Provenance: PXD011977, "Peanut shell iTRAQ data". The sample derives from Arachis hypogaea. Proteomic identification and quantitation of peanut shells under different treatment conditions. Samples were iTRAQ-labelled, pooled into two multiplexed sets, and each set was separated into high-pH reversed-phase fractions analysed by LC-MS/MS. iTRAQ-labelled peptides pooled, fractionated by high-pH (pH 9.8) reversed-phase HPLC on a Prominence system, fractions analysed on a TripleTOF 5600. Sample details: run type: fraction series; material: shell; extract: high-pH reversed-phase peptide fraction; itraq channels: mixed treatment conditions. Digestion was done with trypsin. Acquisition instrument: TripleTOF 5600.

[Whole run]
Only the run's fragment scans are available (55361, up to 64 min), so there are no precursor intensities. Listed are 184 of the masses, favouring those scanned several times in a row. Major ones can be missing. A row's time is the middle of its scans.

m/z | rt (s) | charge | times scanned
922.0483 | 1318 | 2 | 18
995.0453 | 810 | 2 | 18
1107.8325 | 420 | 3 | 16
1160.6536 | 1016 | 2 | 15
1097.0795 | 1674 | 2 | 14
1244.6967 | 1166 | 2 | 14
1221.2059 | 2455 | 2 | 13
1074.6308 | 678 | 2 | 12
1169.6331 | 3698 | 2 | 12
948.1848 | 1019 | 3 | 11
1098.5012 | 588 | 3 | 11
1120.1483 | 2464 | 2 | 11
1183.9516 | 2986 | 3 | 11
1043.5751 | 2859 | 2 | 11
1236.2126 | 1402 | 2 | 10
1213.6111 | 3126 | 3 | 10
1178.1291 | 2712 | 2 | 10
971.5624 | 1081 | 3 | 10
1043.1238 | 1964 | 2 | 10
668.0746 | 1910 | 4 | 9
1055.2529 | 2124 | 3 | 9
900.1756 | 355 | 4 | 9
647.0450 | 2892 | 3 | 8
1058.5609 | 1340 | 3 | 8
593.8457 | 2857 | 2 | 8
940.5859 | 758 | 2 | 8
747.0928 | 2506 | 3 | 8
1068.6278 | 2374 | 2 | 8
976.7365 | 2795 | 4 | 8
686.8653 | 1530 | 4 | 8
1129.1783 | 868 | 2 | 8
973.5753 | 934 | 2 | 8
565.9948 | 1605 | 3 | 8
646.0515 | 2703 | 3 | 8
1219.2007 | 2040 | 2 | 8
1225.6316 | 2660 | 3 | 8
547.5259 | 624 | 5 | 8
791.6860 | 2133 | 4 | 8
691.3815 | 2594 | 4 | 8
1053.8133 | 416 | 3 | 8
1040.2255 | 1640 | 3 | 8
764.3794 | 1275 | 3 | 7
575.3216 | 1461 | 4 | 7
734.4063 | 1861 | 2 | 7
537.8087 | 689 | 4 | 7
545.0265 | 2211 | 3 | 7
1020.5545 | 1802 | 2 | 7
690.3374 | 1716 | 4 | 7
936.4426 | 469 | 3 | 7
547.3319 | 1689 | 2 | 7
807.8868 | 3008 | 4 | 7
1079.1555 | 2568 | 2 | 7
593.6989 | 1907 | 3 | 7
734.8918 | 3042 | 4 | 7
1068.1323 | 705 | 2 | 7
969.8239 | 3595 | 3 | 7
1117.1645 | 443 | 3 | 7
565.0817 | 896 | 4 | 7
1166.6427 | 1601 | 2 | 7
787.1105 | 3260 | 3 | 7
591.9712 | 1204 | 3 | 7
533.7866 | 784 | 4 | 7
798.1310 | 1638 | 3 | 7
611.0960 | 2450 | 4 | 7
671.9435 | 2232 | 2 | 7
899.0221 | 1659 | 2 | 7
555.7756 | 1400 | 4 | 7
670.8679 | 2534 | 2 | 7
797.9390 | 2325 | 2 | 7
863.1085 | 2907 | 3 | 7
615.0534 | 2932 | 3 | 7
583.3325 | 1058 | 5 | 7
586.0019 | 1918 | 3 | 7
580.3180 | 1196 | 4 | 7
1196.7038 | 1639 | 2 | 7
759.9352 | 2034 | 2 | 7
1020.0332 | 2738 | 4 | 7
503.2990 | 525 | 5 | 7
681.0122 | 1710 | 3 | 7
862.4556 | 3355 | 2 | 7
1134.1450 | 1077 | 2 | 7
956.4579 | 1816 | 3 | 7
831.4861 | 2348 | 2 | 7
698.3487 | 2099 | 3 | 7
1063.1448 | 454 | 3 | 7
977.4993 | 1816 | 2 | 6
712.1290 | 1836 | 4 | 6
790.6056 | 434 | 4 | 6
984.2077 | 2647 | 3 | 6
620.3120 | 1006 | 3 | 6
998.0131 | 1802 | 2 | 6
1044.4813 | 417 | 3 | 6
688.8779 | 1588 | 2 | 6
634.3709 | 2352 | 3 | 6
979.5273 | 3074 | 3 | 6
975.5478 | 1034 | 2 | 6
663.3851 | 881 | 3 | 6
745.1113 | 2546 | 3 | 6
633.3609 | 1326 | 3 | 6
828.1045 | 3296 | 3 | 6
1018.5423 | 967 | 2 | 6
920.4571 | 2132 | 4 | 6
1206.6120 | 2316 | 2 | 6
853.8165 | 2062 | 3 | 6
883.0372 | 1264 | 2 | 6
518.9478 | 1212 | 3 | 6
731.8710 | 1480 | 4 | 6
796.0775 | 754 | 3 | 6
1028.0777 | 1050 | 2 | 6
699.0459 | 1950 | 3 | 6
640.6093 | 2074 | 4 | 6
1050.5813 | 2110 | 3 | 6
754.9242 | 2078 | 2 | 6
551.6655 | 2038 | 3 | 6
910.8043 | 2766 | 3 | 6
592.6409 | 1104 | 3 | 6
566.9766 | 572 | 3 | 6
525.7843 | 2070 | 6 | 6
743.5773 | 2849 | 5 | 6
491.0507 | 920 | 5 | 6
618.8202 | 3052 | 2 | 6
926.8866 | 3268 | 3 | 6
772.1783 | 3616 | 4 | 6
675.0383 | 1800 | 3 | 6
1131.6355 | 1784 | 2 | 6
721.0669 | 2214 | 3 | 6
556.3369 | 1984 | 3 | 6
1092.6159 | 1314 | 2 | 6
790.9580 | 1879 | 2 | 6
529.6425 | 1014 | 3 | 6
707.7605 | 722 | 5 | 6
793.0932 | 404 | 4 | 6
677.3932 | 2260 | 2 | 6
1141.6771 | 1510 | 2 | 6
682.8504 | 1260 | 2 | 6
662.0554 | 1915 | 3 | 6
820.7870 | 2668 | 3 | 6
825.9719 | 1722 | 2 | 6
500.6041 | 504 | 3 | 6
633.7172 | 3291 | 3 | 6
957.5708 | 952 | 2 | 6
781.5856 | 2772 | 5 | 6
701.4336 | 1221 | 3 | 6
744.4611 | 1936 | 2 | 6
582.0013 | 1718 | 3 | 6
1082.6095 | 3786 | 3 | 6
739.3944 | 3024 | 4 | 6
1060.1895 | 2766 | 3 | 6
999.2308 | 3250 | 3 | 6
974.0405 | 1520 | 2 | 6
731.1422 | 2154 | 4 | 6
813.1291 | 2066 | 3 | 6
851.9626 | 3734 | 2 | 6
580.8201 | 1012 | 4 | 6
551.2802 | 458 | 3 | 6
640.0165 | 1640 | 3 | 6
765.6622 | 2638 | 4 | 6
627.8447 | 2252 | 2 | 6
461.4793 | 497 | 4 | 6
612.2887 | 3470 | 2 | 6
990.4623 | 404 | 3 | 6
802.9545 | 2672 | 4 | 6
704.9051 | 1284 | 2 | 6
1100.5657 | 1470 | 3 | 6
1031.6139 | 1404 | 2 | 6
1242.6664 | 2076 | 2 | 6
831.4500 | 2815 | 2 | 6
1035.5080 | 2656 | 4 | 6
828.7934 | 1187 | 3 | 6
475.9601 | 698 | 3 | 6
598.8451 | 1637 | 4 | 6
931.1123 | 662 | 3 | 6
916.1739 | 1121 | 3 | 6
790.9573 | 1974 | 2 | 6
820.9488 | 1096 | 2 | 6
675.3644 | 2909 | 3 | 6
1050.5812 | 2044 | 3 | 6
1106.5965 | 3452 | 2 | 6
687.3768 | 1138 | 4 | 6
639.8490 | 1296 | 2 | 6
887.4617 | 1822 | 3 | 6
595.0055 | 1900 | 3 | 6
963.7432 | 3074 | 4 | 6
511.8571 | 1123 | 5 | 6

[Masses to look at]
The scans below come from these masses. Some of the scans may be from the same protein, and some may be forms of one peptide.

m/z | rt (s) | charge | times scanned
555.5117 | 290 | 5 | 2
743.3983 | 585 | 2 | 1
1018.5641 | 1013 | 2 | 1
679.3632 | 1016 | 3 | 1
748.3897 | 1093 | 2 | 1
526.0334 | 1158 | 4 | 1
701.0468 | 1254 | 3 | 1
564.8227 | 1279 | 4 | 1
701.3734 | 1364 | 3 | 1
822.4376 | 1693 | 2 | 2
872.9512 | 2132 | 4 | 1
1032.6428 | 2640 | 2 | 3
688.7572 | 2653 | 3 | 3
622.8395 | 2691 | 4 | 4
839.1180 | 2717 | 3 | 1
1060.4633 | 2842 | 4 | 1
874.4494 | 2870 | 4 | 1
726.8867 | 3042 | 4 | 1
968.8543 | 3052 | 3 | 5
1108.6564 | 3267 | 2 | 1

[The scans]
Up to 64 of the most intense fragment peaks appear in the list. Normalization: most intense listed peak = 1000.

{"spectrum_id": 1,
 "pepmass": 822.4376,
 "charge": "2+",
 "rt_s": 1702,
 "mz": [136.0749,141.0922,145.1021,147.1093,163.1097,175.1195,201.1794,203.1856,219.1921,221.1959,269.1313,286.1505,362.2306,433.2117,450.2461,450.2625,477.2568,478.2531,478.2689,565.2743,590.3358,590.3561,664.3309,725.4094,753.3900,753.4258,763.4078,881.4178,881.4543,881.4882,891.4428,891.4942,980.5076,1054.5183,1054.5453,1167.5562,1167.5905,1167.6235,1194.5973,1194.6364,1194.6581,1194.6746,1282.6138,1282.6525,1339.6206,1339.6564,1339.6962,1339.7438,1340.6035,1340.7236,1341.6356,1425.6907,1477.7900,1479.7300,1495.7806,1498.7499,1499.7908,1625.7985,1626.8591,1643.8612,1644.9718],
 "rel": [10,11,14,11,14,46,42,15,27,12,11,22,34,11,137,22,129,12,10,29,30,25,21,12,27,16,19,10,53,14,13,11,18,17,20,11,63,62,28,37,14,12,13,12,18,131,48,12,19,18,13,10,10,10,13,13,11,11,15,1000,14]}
Peak annotations: precursor at 1643.8612; y3 at 450.2461; b2 at 477.2568; y9 at 1167.6235; b5 at 881.4543; y1 at 175.1195; b8 at 1194.6364; b1 at 362.2306; b3 at 590.3358; y4 at 565.2743; y2-NH3 at 286.1505; y5 at 664.3309; y6 at 763.4078; y8 at 1054.5183; y10 at 1282.6525; y3-NH3 at 433.2117; imm. Y at 136.0749
What it could be:
#1 (itraq8)-GDLYQVVDFQR | confident

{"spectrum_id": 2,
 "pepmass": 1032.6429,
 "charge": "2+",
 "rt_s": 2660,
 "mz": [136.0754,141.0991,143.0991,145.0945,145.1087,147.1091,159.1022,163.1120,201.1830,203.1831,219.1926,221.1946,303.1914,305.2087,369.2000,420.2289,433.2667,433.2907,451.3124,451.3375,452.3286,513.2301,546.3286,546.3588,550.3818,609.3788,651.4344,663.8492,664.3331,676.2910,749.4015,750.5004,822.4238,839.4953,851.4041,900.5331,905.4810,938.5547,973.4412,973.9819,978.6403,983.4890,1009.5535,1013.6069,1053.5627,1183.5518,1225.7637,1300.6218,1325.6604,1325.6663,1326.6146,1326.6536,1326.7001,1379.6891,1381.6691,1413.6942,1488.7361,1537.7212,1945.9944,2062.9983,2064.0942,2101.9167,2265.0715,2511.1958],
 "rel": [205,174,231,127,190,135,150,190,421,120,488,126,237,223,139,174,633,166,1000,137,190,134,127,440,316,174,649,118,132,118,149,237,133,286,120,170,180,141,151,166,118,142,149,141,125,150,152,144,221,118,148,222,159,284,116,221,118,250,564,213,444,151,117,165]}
Peak annotations: y1 at 451.3124; b1 at 433.2667; b2 at 546.3588; y5 at 839.4953; whole tag at 305.2087; b6 at 900.5331; b9 at 1225.7637; b7 at 1013.6069; y6 at 938.5547
What it could be:
#1 (itraq8)-QLPSGLLLVSGPFK(itraq8) | probable

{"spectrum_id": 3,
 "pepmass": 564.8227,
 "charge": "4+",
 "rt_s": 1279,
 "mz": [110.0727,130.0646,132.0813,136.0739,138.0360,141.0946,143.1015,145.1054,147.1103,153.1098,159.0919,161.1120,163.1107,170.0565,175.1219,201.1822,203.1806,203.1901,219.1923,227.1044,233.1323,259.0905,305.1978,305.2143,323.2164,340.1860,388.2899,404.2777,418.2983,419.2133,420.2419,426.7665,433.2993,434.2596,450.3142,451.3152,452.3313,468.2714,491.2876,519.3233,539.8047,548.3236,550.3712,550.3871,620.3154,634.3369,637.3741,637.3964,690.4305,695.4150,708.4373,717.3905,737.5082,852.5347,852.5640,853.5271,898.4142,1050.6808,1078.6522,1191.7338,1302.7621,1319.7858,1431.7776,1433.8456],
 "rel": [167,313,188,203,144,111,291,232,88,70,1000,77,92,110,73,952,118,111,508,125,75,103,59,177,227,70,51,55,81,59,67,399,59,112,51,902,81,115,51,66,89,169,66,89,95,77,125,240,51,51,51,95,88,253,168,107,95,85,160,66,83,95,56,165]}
Peak annotations: imm. W at 159.0919; y1 at 451.3152; b2(2+) at 426.7665; b2 at 852.5347; y2 at 637.3964; whole tag at 305.2143; b7 at 1433.8456; b4 at 1078.6522; b6 at 1319.7858; b1 at 737.5082; b6-NH3 at 1302.7621; int(PEL) at 340.1860; b5 at 1191.7338
What it could be:
#1 (itraq8)-K(itraq8)DPELQNWWK(itraq8) | confident

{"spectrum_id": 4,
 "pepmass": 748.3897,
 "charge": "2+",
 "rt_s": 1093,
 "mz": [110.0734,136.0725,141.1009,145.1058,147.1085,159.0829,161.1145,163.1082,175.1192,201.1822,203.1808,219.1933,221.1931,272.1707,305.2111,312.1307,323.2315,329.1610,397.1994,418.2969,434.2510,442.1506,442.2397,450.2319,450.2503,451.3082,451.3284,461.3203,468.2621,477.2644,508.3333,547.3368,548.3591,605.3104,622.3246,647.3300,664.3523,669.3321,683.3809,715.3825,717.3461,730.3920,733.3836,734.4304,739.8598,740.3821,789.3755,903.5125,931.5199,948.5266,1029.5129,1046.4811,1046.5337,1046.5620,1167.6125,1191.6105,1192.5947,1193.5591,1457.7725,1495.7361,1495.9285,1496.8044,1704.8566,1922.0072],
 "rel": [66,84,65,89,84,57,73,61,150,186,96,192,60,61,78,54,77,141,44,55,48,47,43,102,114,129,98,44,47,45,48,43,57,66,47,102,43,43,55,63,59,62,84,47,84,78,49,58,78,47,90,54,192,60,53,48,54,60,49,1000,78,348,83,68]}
Against scan 1, this peptide measures about 148.10 Da lighter. The peaks in common include scan 1's y1, y3 and y9. Shifted by that mass: scan 1's b2 to 329.1610 (b3 here), b3 to 442.2397 (b4 here), b8 to 1046.5337 (b9 here).
Peak annotations: b9 at 1046.5337; y1 at 175.1192; b3 at 329.1610; y3 at 450.2503; y5-NH3 at 647.3300; b9-NH3 at 1029.5129; precursor-NH3(2+) at 739.8598; b8 at 931.5199; b5 at 605.3104; a8 at 903.5125; b3-NH3 at 312.1307; y9 at 1167.6125; b4 at 442.2397; y5 at 664.3523
What it could be:
#1 RGDLYQVVDFQR | confident

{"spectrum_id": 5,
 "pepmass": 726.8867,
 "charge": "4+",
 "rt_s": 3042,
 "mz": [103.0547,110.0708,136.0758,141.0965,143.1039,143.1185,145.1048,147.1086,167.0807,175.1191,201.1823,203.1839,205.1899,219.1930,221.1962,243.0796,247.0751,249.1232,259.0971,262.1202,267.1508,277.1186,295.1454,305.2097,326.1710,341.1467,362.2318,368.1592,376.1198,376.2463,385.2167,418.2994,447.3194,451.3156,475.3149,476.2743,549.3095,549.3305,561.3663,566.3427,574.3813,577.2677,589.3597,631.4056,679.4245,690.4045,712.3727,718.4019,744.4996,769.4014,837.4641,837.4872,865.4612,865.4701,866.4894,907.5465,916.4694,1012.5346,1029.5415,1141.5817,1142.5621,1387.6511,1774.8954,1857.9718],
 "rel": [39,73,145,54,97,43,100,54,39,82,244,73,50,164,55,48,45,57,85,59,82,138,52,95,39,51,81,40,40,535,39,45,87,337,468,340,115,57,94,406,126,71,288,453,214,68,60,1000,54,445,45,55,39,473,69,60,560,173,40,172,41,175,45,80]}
Peak annotations: y7 at 916.4694; b1 at 376.2463; b2 at 475.3149; b4 at 631.4056; y6 at 769.4014; y8-NH3 at 1012.5346; imm. Y at 136.0758; b3 at 574.3813; y4 at 549.3095; whole tag at 305.2097; a2 at 447.3194; y1 at 175.1191; b16-H2O at 1857.9718; imm. H at 110.0708; y5 at 712.3727; b5 at 744.4996; b15 at 1774.8954; y8 at 1029.5415; int(FGY) at 368.1592; int(PLD) at 326.1710; y3-NH3 at 385.2167
What it could be:
#1 (itraq8)-AVVGIGGPLDHPDQNTLFGYFNIR | probable
Probably mixed in: (itraq8)-GNLEFFEMDLLDK(itraq8)/3 at m/z 727.05, with y1 at 451.3156; b2 at 476.2743; y2 at 566.3427; b3 at 589.3597; y3 at 679.4245; b4 at 718.4019; b5 at 865.4701; b7 at 1141.5817

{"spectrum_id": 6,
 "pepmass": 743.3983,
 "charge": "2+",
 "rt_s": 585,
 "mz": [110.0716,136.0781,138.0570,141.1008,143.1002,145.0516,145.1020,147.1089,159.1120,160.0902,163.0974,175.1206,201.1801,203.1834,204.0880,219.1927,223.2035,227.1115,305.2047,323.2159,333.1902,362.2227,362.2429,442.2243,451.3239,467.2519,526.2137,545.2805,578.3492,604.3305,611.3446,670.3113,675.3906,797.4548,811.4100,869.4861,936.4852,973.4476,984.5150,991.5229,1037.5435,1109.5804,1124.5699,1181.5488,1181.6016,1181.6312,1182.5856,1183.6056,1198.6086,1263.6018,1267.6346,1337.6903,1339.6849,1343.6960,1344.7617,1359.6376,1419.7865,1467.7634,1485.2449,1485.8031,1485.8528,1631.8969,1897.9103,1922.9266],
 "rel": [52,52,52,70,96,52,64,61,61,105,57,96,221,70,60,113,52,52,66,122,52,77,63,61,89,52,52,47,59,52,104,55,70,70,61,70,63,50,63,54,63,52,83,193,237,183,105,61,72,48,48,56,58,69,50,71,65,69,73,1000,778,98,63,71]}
Peak annotations: precursor at 1485.8031; y1 at 175.1206; y11 at 1124.5699; b10 at 1198.6086; y7 at 675.3906; y9 at 936.4852; y10 at 1037.5435; b5 at 811.4100; y6 at 604.3305
What it could be:
#1 (itraq8)-GSTNFATSGAIR | probable

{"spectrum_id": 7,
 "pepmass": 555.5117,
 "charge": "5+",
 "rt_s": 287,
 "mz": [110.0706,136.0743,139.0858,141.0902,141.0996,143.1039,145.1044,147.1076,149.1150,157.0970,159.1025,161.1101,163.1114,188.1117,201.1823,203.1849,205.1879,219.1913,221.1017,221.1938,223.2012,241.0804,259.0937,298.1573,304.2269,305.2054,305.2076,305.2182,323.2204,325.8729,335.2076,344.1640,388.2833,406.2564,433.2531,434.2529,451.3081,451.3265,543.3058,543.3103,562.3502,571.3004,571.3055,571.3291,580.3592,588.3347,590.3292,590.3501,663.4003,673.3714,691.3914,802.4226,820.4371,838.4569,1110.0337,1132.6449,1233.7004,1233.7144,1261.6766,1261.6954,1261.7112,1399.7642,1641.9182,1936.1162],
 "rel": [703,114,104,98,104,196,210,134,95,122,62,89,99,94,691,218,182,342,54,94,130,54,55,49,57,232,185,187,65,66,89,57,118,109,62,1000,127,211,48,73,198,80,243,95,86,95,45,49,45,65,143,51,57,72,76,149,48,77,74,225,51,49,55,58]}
Peak annotations: b1 at 434.2529; imm. H at 110.0706; b2 at 571.3055; b5 at 1261.6954; y1 at 451.3265; y2-H2O at 562.3502; b4 at 1132.6449; y3-H2O at 691.3914; a1 at 406.2564; b3(3+) at 335.2076; y2 at 580.3592; a2 at 543.3103; y4 at 838.4569; b8 at 1936.1162; y4-H2O at 820.4371; y8 at 1641.9182; y6 at 1399.7642; a5 at 1233.7004
What it could be:
#1 (itraq8)-EHK(itraq8)EEIEK(itraq8)EEEK(itraq8) | confident

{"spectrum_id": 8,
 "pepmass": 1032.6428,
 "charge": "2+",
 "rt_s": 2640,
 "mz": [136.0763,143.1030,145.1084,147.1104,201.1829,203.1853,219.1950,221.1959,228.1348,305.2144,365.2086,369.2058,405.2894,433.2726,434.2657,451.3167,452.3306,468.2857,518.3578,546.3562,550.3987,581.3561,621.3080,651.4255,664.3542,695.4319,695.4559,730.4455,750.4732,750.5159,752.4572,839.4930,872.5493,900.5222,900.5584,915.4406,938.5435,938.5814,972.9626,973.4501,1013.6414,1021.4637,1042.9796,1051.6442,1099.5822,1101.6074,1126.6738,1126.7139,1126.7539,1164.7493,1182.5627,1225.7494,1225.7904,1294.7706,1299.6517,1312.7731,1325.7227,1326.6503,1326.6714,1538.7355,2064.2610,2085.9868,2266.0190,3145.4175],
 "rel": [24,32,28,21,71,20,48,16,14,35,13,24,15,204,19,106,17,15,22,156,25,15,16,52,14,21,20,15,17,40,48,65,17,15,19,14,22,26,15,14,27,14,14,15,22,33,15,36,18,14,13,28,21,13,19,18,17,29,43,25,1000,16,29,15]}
Same precursor as scan 2 and at about the same time. The peaks in common include that scan's b1, b2, b9, y1, y5 and y6.
Peak annotations: precursor at 2064.2610; b1 at 433.2726; b2 at 546.3562; y1 at 451.3167; y5 at 839.4930; y4 at 752.4572; b8 at 1126.7139; whole tag at 305.2144; b7 at 1013.6414; a2 at 518.3578; y6 at 938.5435; b9 at 1225.7904; y3 at 695.4319; b6 at 900.5584; a6 at 872.5493; y2-NH3 at 581.3561; int(PSGLL) at 468.2857; y7 at 1051.6442; b4 at 730.4455; y8 at 1164.7493
What it could be:
#1 (itraq8)-QLPSGLLLVSGPFK(itraq8) | confident

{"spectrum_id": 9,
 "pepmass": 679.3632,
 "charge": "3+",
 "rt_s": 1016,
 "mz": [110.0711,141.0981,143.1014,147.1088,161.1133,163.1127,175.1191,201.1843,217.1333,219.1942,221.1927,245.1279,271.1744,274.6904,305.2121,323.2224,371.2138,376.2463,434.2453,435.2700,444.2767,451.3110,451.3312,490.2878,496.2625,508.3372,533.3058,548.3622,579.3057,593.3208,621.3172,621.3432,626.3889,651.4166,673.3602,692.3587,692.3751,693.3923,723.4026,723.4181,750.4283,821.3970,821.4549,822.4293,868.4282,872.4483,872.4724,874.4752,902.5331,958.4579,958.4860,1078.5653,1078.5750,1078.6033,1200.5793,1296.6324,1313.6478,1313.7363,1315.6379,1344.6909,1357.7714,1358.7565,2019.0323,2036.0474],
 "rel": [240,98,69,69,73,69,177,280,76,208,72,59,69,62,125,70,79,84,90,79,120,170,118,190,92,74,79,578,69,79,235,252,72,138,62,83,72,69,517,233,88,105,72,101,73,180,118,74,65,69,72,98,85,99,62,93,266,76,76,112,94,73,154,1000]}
Peak annotations: y2 at 548.3622; b3 at 621.3432; b2 at 490.2878; b6 at 872.4483; y1 at 451.3110; whole tag at 305.2121; y13-NH3(2+) at 822.4293; y4 at 750.4283; b1 at 376.2463; a3 at 593.3208; y5 at 821.4549; y6-H2O at 902.5331; precursor-H2O(3+) at 673.3602; y2(2+) at 274.6904
What it could be:
#1 (itraq8)-ANMPPGPFVASDPK(itraq8) | confident

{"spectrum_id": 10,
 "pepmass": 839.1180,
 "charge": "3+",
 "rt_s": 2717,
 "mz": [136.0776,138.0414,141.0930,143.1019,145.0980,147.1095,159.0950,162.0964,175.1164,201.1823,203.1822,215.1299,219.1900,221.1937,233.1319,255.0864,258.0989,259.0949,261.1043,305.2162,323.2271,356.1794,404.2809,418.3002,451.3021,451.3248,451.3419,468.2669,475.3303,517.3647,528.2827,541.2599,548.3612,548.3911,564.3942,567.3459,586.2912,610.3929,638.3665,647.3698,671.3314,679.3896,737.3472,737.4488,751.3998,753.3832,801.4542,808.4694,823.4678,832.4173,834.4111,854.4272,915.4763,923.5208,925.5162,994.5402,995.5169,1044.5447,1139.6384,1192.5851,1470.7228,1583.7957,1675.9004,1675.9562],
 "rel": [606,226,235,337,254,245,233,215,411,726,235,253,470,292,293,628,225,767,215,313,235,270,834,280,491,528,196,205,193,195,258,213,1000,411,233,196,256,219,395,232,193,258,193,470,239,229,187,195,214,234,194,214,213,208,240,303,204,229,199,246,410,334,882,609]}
Peak annotations: no ion series assigned
What it could be: no confident match

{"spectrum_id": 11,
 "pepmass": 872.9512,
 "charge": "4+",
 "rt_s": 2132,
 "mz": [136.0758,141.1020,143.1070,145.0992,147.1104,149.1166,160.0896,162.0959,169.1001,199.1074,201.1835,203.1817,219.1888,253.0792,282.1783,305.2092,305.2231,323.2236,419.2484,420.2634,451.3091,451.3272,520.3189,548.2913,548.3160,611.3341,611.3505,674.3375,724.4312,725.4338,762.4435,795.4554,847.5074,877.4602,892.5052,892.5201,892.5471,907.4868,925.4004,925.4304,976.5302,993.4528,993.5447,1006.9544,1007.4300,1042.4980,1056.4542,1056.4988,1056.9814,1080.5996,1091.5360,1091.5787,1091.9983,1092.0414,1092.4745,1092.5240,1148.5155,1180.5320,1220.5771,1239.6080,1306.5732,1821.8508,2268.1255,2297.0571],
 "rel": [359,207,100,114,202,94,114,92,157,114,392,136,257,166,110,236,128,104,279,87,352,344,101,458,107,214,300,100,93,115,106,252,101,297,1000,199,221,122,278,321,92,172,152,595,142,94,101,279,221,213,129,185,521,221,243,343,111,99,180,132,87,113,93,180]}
Peak annotations: b14(2+) at 1006.9544; b16(2+) at 1091.9983; b2 at 548.2913; imm. Y at 136.0758; b13(2+) at 925.4304; y2 at 611.3505; b5 at 877.4602; b1 at 419.2484; b15(2+) at 1056.4988; y4 at 795.4554; whole tag at 305.2092; y7 at 1080.5996; y5 at 892.5201; b8 at 1220.5771; b19-H2O(2+) at 1239.6080; b7 at 1091.5360; int(PAL) at 282.1783; b4 at 762.4435; y3 at 724.4312; b6 at 976.5302
What it could be:
#1 (itraq8)-NEITDVDEPSRC(cam)EYVALLSTPALC(cam)K(itraq8) | confident

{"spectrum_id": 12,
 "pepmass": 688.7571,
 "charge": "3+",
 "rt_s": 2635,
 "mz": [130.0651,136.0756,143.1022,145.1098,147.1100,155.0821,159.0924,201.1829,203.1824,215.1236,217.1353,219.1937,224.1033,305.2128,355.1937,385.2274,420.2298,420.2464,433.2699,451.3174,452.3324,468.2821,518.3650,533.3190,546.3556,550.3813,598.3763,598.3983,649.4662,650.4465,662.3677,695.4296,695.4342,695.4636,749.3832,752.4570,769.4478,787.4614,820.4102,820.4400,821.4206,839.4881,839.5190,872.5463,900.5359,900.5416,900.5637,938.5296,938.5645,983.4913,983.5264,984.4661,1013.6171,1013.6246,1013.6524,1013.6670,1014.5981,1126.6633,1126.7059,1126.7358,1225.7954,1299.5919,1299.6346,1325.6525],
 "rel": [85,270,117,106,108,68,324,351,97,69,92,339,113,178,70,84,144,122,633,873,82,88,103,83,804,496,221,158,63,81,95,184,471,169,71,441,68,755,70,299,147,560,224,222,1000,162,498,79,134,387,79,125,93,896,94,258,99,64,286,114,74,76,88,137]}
Same neutral mass as scan 8, at another charge and at about the same time. Recurring here: scan 8's b7, b8, b9, y1, y3, y4, y5 and y6.
Peak annotations: b7 at 1013.6246; y1 at 451.3174; b2 at 546.3556; b5 at 787.4614; b1 at 433.2699; y5 at 839.4881; y3 at 695.4342; y4 at 752.4570; b8 at 1126.7059; a6 at 872.5463; y2 at 598.3763; whole tag at 305.2128; b6 at 900.5416; y6 at 938.5645; y5(2+) at 420.2464; a2 at 518.3650; int(PSGLL) at 468.2821; b9 at 1225.7954; int(LPSG) at 355.1937; int(GP) at 155.0821; b5-H2O at 769.4478
What it could be:
#1 (itraq8)-QLPSGLLLVSGPFK(itraq8) | confident

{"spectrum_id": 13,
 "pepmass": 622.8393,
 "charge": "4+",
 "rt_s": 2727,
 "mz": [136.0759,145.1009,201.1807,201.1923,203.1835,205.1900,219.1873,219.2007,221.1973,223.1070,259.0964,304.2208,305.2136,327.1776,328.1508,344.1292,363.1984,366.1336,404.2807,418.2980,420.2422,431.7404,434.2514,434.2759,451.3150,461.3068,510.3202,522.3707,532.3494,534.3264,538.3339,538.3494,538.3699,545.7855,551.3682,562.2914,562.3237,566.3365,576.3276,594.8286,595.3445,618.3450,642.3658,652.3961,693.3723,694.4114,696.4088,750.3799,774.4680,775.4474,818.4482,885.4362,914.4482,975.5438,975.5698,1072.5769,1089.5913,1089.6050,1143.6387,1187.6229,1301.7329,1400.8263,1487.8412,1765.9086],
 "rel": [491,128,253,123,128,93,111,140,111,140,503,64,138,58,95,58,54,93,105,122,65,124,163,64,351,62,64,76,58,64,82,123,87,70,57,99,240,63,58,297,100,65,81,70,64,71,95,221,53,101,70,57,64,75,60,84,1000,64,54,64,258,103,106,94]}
Peak annotations: no ion series assigned
What it could be: none found

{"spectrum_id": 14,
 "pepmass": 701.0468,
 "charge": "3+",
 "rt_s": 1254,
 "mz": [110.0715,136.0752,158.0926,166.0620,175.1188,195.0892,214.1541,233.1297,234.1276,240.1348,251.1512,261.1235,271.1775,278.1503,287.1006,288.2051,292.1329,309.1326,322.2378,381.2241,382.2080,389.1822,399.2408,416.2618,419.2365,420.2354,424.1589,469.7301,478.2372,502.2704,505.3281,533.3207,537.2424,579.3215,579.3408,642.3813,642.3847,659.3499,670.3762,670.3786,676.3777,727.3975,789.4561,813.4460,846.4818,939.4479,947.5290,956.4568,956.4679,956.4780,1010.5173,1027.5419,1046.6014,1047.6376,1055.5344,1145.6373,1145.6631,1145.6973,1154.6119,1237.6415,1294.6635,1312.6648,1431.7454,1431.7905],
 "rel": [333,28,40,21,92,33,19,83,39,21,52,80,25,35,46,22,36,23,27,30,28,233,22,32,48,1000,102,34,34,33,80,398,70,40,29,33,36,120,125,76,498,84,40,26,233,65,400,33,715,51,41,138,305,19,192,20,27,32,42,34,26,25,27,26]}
Peak annotations: b1 at 420.2354; y5 at 676.3777; y8 at 947.5290; b2 at 533.3207; imm. H at 110.0715; y9 at 1046.6014; y7 at 846.4818; int(PYQ) at 389.1822; b7 at 1055.5344; a7 at 1027.5419; y5-NH3 at 659.3499; int(HGND) at 424.1589; y1 at 175.1188; b4 at 727.3975; int(PY-CO) at 233.1297; a2 at 505.3281; int(PY) at 261.1235; b3 at 670.3786; b6-NH3 at 939.4479; int(IH) at 251.1512; b6 at 956.4780; b8 at 1154.6119; y4 at 579.3215; y1-NH3 at 158.0926; y6 at 789.4561; a3 at 642.3847; b6-H2O(2+) at 469.7301; b9-H2O at 1237.6415; y3 at 416.2618; imm. Y at 136.0752; y10 at 1145.6631; y13 at 1431.7454; b10-H2O at 1294.6635; b10 at 1312.6648; y2-NH3 at 271.1775; y3-NH3 at 399.2408; y2 at 288.2051
What it could be:
#1 (itraq8)-DIHGNDVVTGIPYQIR | confident

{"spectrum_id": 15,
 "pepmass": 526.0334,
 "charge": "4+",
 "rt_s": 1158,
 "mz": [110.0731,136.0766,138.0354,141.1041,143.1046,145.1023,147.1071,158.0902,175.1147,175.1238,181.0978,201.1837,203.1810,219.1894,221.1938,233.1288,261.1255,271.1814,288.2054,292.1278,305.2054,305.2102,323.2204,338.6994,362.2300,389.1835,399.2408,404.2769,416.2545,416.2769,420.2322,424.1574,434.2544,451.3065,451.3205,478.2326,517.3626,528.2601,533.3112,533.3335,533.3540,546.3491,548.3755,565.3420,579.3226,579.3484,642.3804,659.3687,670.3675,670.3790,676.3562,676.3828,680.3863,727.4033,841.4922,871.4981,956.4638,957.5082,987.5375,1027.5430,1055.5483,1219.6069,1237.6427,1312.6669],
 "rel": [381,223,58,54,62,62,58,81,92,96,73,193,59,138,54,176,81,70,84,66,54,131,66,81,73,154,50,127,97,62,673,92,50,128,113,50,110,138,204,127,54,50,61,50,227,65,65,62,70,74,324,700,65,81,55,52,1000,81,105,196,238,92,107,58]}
Same neutral mass as scan 14, at another charge, but 2 min earlier. Recurring here: that scan's b4, b6, b7, b10, y2, y3, y4 and y5.
Peak annotations: b6 at 956.4638; y5 at 676.3828; b1 at 420.2322; imm. H at 110.0731; b7 at 1055.5483; y4 at 579.3226; imm. Y at 136.0766; a7 at 1027.5430; int(PYQ) at 389.1835; whole tag at 305.2102; b2 at 533.3335; b9-H2O at 1237.6427; y3 at 416.2545; int(HGND) at 424.1574; y2 at 288.2054; y1-NH3 at 158.0902; b4 at 727.4033; b3 at 670.3790; y2-NH3 at 271.1814; int(YQ) at 292.1278; a3 at 642.3804; b10 at 1312.6669; y3-NH3 at 399.2408
What it could be:
#1 (itraq8)-DIHGNDVVTGIPYQIR | confident

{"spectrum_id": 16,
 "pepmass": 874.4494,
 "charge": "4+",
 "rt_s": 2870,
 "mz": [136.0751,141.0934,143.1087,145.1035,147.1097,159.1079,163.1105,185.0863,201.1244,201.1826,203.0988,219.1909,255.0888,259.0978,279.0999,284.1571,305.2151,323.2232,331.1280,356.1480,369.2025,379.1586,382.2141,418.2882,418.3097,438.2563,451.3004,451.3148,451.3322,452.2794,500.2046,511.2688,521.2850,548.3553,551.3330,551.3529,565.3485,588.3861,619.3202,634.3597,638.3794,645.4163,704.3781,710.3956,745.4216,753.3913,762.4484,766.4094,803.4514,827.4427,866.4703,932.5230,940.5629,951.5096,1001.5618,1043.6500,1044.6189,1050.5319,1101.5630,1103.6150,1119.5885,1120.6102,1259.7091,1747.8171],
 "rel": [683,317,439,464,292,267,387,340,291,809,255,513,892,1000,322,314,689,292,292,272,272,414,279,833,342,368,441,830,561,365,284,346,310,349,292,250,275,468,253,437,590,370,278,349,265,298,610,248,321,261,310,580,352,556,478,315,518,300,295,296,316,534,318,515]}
Peak annotations: b1 at 418.2882; y1 at 451.3148; imm. Y at 136.0751; b6 at 932.5230; b8 at 1120.6102; b7-H2O at 1001.5618; y2 at 588.3861; b3 at 634.3597
What it could be:
#1 (itraq8)-ISEQLGSTVTNDYDYVFSENGLVAHK(itraq8) | possible

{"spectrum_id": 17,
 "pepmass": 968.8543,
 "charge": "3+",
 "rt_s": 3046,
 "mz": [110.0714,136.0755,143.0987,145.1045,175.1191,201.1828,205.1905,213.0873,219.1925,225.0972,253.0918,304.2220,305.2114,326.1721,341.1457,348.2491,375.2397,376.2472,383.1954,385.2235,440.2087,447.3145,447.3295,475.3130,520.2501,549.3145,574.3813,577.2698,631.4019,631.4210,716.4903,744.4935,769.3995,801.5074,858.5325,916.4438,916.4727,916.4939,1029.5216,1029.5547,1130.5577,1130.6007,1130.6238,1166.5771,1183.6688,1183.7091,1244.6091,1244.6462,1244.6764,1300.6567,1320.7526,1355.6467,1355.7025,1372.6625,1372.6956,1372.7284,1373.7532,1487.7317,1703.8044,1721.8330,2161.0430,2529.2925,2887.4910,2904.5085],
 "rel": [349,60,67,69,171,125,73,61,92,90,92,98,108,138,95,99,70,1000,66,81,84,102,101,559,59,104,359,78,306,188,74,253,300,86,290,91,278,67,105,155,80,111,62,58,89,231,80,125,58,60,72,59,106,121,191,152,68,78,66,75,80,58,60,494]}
Same neutral mass as scan 5, at another charge and at about the same time. Shared peaks include scan 5's b3, b4, b5, y1, y4, y6, y7 and y8.
Peak annotations: b1 at 376.2472; b2 at 475.3130; b3 at 574.3813; imm. H at 110.0714; b4 at 631.4019; y6 at 769.3995; b7 at 858.5325; y7 at 916.4727; b5 at 744.4935; b10 at 1183.7091; y11 at 1372.6956; y1 at 175.1191; y8 at 1029.5547; int(PLD) at 326.1721; y10 at 1244.6462; y9 at 1130.6007; whole tag at 305.2114; y4 at 549.3145; a2 at 447.3295; a1 at 348.2491; int(PDQ) at 341.1457; int(DH) at 253.0918; int(DH-CO) at 225.0972; b6 at 801.5074; y3-NH3 at 385.2235; y19 at 2161.0430; y12 at 1487.7317; y14 at 1721.8330; b11 at 1320.7526; y14-H2O at 1703.8044; int(GPLD) at 383.1954; int(PD) at 213.0873; b22-NH3(2+) at 1300.6567; imm. Y at 136.0755; y23 at 2529.2925
What it could be:
#1 (itraq8)-AVVGIGGPLDHPDQNTLFGYFNIR | confident

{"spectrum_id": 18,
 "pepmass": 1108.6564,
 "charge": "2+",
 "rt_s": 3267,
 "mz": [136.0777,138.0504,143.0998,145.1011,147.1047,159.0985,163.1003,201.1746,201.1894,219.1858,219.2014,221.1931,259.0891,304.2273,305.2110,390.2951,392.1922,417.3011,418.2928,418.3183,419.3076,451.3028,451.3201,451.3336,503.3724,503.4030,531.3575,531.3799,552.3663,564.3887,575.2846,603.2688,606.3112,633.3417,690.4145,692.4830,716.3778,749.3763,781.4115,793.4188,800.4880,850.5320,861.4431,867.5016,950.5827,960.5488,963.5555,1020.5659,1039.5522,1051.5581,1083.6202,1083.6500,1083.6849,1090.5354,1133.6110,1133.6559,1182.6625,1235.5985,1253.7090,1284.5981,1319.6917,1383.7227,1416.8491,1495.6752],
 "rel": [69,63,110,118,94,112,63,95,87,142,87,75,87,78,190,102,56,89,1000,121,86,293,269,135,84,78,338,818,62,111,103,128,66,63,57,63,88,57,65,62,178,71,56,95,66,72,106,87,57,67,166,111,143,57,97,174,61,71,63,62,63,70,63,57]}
Peak annotations: b1 at 418.2928; b2 at 531.3799; y1 at 451.3201; whole tag at 305.2110; b5 at 800.4880; b8 at 1133.6559; y7 at 1083.6500; b6 at 963.5555; a1 at 390.2951; b7 at 1020.5659; imm. Y at 136.0777; int(PFFGAI) at 633.3417
What it could be:
#1 (itraq8)-IIPGDYGLPFFGAIK(itraq8) | confident

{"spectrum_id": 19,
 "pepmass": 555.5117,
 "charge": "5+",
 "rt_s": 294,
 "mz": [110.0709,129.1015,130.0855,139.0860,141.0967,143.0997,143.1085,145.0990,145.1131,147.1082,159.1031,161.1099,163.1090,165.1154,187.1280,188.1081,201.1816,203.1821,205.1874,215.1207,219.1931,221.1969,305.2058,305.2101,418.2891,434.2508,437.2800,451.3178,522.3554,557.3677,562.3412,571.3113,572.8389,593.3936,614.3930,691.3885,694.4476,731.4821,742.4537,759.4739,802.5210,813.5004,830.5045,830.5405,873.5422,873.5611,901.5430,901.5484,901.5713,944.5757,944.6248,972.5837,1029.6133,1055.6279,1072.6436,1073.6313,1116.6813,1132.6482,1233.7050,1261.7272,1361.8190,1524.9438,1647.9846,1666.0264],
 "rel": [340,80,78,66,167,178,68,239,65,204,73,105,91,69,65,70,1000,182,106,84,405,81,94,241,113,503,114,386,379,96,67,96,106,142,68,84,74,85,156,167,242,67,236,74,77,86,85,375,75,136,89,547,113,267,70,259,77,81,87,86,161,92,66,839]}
The same precursor as scan 7 and at about the same time. Recurring here: that scan's b1, b2, b4 and y1.
Peak annotations: b1 at 434.2508; y1 at 451.3178; imm. H at 110.0709; whole tag at 305.2101; b2 at 571.3113; y3-H2O at 691.3885; b4 at 1132.6482; y2-H2O at 562.3412
What it could be:
#1 (itraq8)-EHK(itraq8)EEIEK(itraq8)EEEK(itraq8) | probable
Probably mixed in: (itraq8)-LRGQAAATAAK(itraq8)/3 at m/z 556.01, with y2 at 522.3554; y3 at 593.3936; b4 at 759.4739; b6 at 901.5484; b7 at 972.5837; b8 at 1073.6313

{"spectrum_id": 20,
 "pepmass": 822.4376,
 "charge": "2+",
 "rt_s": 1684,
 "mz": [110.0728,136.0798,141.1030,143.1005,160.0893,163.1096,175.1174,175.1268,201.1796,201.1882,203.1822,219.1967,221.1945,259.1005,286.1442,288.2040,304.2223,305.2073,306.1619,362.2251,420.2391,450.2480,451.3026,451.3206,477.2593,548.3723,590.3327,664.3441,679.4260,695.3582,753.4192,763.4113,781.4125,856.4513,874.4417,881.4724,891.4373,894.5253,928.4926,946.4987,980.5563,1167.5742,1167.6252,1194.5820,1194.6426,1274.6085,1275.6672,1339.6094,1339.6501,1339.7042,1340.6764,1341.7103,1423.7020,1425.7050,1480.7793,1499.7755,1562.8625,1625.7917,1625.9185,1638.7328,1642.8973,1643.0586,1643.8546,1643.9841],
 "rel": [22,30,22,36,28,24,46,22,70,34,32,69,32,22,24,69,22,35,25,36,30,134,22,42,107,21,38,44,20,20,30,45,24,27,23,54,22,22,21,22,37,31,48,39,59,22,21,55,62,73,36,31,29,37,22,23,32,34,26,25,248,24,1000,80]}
Same precursor as scan 1 and at about the same time. The peaks in common include that scan's b2, b5, b8, y1, y3, y5, y6 and y9.
Peak annotations: y3 at 450.2480; b2 at 477.2593; b8 at 1194.6426; b5 at 881.4724; y9 at 1167.6252; y1 at 175.1174; y6 at 763.4113; y5 at 664.3441; b6 at 980.5563; b9 at 1341.7103; b4 at 753.4192; y7-NH3 at 874.4417
What it could be:
#1 (itraq8)-GDLYQVVDFQR | confident

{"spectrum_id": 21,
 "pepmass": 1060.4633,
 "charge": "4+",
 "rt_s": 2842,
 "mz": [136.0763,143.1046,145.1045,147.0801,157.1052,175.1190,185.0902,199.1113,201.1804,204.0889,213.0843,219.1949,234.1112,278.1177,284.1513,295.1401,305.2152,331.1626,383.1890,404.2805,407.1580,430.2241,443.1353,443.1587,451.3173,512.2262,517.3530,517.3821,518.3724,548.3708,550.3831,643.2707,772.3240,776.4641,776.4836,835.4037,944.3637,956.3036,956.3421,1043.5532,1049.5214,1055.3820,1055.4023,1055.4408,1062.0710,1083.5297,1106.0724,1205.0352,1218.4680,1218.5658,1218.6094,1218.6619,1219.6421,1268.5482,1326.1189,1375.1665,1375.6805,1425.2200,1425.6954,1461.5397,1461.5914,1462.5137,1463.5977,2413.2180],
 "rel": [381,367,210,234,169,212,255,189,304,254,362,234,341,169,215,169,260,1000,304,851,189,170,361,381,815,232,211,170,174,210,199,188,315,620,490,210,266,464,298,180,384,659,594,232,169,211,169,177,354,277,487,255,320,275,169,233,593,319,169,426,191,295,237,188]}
Peak annotations: y1 at 451.3173; b8 at 1055.4023; y4 at 776.4836; y8 at 1218.6094; b12 at 1461.5397; imm. Y at 136.0763; b9 at 1218.4680; b7 at 956.3421; whole tag at 305.2152; y2 at 550.3831; int(YGGE) at 407.1580
What it could be:
#1 (ac)-MEEEEHEVYGGEIPDVAEMEGDVDMSAPDDDPEVK(itraq8) | possible

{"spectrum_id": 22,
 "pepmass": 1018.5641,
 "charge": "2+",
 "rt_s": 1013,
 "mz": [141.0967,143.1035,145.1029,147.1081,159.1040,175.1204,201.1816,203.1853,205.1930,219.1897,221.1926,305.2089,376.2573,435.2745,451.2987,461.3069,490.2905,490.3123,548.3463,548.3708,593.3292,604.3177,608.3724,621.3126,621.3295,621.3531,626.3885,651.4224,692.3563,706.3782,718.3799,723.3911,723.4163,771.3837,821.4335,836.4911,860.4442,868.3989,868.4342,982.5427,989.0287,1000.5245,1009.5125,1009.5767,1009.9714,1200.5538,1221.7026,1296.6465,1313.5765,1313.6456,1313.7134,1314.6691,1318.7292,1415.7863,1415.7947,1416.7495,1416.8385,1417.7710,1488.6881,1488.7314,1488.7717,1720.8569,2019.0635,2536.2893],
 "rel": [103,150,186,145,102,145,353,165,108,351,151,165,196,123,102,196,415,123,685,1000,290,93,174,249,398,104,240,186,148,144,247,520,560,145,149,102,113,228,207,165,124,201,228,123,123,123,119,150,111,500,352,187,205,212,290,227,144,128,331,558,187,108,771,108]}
The same neutral mass as scan 9, at another charge and at about the same time. Recurring here: that scan's b2, b3 and y2.
Peak annotations: y2 at 548.3708; b12 at 1488.7314; b2 at 490.2905; b3 at 621.3295; a3 at 593.3292; b4 at 718.3799; y11 at 1415.7863; y10 at 1318.7292; whole tag at 305.2089; b3-NH3 at 604.3177
What it could be:
#1 (itraq8)-ANMPPGPFVASDPK(itraq8) | probable

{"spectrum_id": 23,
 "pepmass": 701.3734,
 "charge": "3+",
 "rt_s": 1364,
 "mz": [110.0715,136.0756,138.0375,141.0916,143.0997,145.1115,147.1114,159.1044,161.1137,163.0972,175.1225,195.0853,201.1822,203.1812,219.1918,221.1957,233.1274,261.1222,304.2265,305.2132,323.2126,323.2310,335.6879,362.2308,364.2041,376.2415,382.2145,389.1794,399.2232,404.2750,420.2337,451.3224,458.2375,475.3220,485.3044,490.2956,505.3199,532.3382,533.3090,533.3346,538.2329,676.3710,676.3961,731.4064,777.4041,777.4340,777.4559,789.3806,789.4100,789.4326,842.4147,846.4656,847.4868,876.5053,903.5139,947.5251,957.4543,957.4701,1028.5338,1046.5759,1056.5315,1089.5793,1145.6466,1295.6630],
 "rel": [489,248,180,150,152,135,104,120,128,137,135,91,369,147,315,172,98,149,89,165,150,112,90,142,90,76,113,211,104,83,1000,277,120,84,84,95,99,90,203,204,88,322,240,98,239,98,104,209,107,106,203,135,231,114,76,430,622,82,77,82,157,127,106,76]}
Against scan 14, this peptide measures about 0.98 Da heavier. Shared peaks include that scan's b1, b2, y5, y7, y8 and y10. Moved by the same mass: scan 14's b6 to 957.4543, b7 to 1056.5315.
Peak annotations: b1 at 420.2337; b6 at 957.4543; imm. H at 110.0715; y8 at 947.5251; y5 at 676.3710; imm. Y at 136.0756; int(PYQ) at 389.1794; b2 at 533.3090; b5 at 842.4147; b7 at 1056.5315; y7 at 846.4656; y10 at 1145.6466; a2 at 505.3199; b3(2+) at 335.6879; b4(2+) at 364.2041; y9 at 1046.5759; b10-H2O at 1295.6630
What it could be:
#1 (itraq8)-DIHGN(deam)DVVTGIPYQIR | probable

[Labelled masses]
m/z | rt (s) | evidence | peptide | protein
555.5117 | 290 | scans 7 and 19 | (itraq8)-EHK(itraq8)EEIEK(itraq8)EEEK(itraq8) | Glucosidase 2 subunit beta (A0A445DHF7)
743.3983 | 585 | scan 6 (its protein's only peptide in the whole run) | (itraq8)-GSTNFATSGAIR | RST domain-containing protein (A0A445CXM5) (rests on one peptide)
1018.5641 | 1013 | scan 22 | (itraq8)-ANMPPGPFVASDPK(itraq8) | Allene oxide synthase (A0A445CBQ5)
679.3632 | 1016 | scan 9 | (itraq8)-ANMPPGPFVASDPK(itraq8) | Allene oxide synthase (A0A445CBQ5)
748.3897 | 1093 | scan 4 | RGDLYQVVDFQR | CN hydrolase domain-containing protein (A0A444X977)
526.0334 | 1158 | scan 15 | (itraq8)-DIHGNDVVTGIPYQIR | Uncharacterized protein (A0A444YYC7)
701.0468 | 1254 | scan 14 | (itraq8)-DIHGNDVVTGIPYQIR | Uncharacterized protein (A0A444YYC7)
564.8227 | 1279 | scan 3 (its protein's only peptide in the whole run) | (itraq8)-K(itraq8)DPELQNWWK(itraq8) | Pnlox3 (rests on one peptide)
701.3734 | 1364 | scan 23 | (itraq8)-DIHGN(deam)DVVTGIPYQIR | Uncharacterized protein (A0A444YYC7)
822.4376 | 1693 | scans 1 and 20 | (itraq8)-GDLYQVVDFQR | CN hydrolase domain-containing protein (A0A444X977)
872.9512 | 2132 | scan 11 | (itraq8)-NEITDVDEPSRC(cam)EYVALLSTPALC(cam)K(itraq8) | Glucosidase 2 subunit beta (A0A445DHF7)
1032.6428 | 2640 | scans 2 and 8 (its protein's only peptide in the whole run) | (itraq8)-QLPSGLLLVSGPFK(itraq8) | 60S ribosomal protein L6 (A0A444YQZ9) (rests on one peptide)
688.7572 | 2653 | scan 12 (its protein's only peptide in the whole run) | (itraq8)-QLPSGLLLVSGPFK(itraq8) | 60S ribosomal protein L6 (A0A444YQZ9) (rests on one peptide)
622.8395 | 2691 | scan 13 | not assigned | -
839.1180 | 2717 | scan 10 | not assigned | -
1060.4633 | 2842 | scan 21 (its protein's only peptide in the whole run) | (ac)-MEEEEHEVYGGEIPDVAEMEGDVDMSAPDDDPEVK(itraq8) (uncertain) | RRM domain-containing protein (A0A444ZTK8), if the peptide is right (rests on one peptide)
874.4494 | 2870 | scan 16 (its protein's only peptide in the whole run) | (itraq8)-ISEQLGSTVTNDYDYVFSENGLVAHK(itraq8) (uncertain) | Phosphomannomutase (A0A445DDG6), if the peptide is right (rests on one peptide)
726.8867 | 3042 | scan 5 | (itraq8)-AVVGIGGPLDHPDQNTLFGYFNIR | Uncharacterized protein (A0A444YYC7)
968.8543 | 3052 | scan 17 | (itraq8)-AVVGIGGPLDHPDQNTLFGYFNIR | Uncharacterized protein (A0A444YYC7)
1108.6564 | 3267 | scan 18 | (itraq8)-IIPGDYGLPFFGAIK(itraq8) | Allene oxide synthase (A0A445CBQ5)

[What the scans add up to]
- Scans 1, 4 and 20: 2 peptides of CN hydrolase domain-containing protein (Ahy_B10g105925, A0A444X977). These scans cover residues 369-380 of its 384 residues.
- Scans 5, 14, 15, 17 and 23: 2 peptides of Uncharacterized protein (Ahy_B05g074259, A0A444YYC7). These scans cover residues 34-49 and 140-163 of its 231 residues.
- Scans 7, 11 and 19: 2 peptides of Glucosidase 2 subunit beta (Ahy_A04g020317, A0A445DHF7). These scans cover residues 192-203 and 571-595 of its 620 residues.
- Scans 9, 18 and 22: 2 peptides of Allene oxide synthase (Ahy_A07g034371, A0A445CBQ5). These scans cover residues 47-61 and 91-104 of its 510 residues.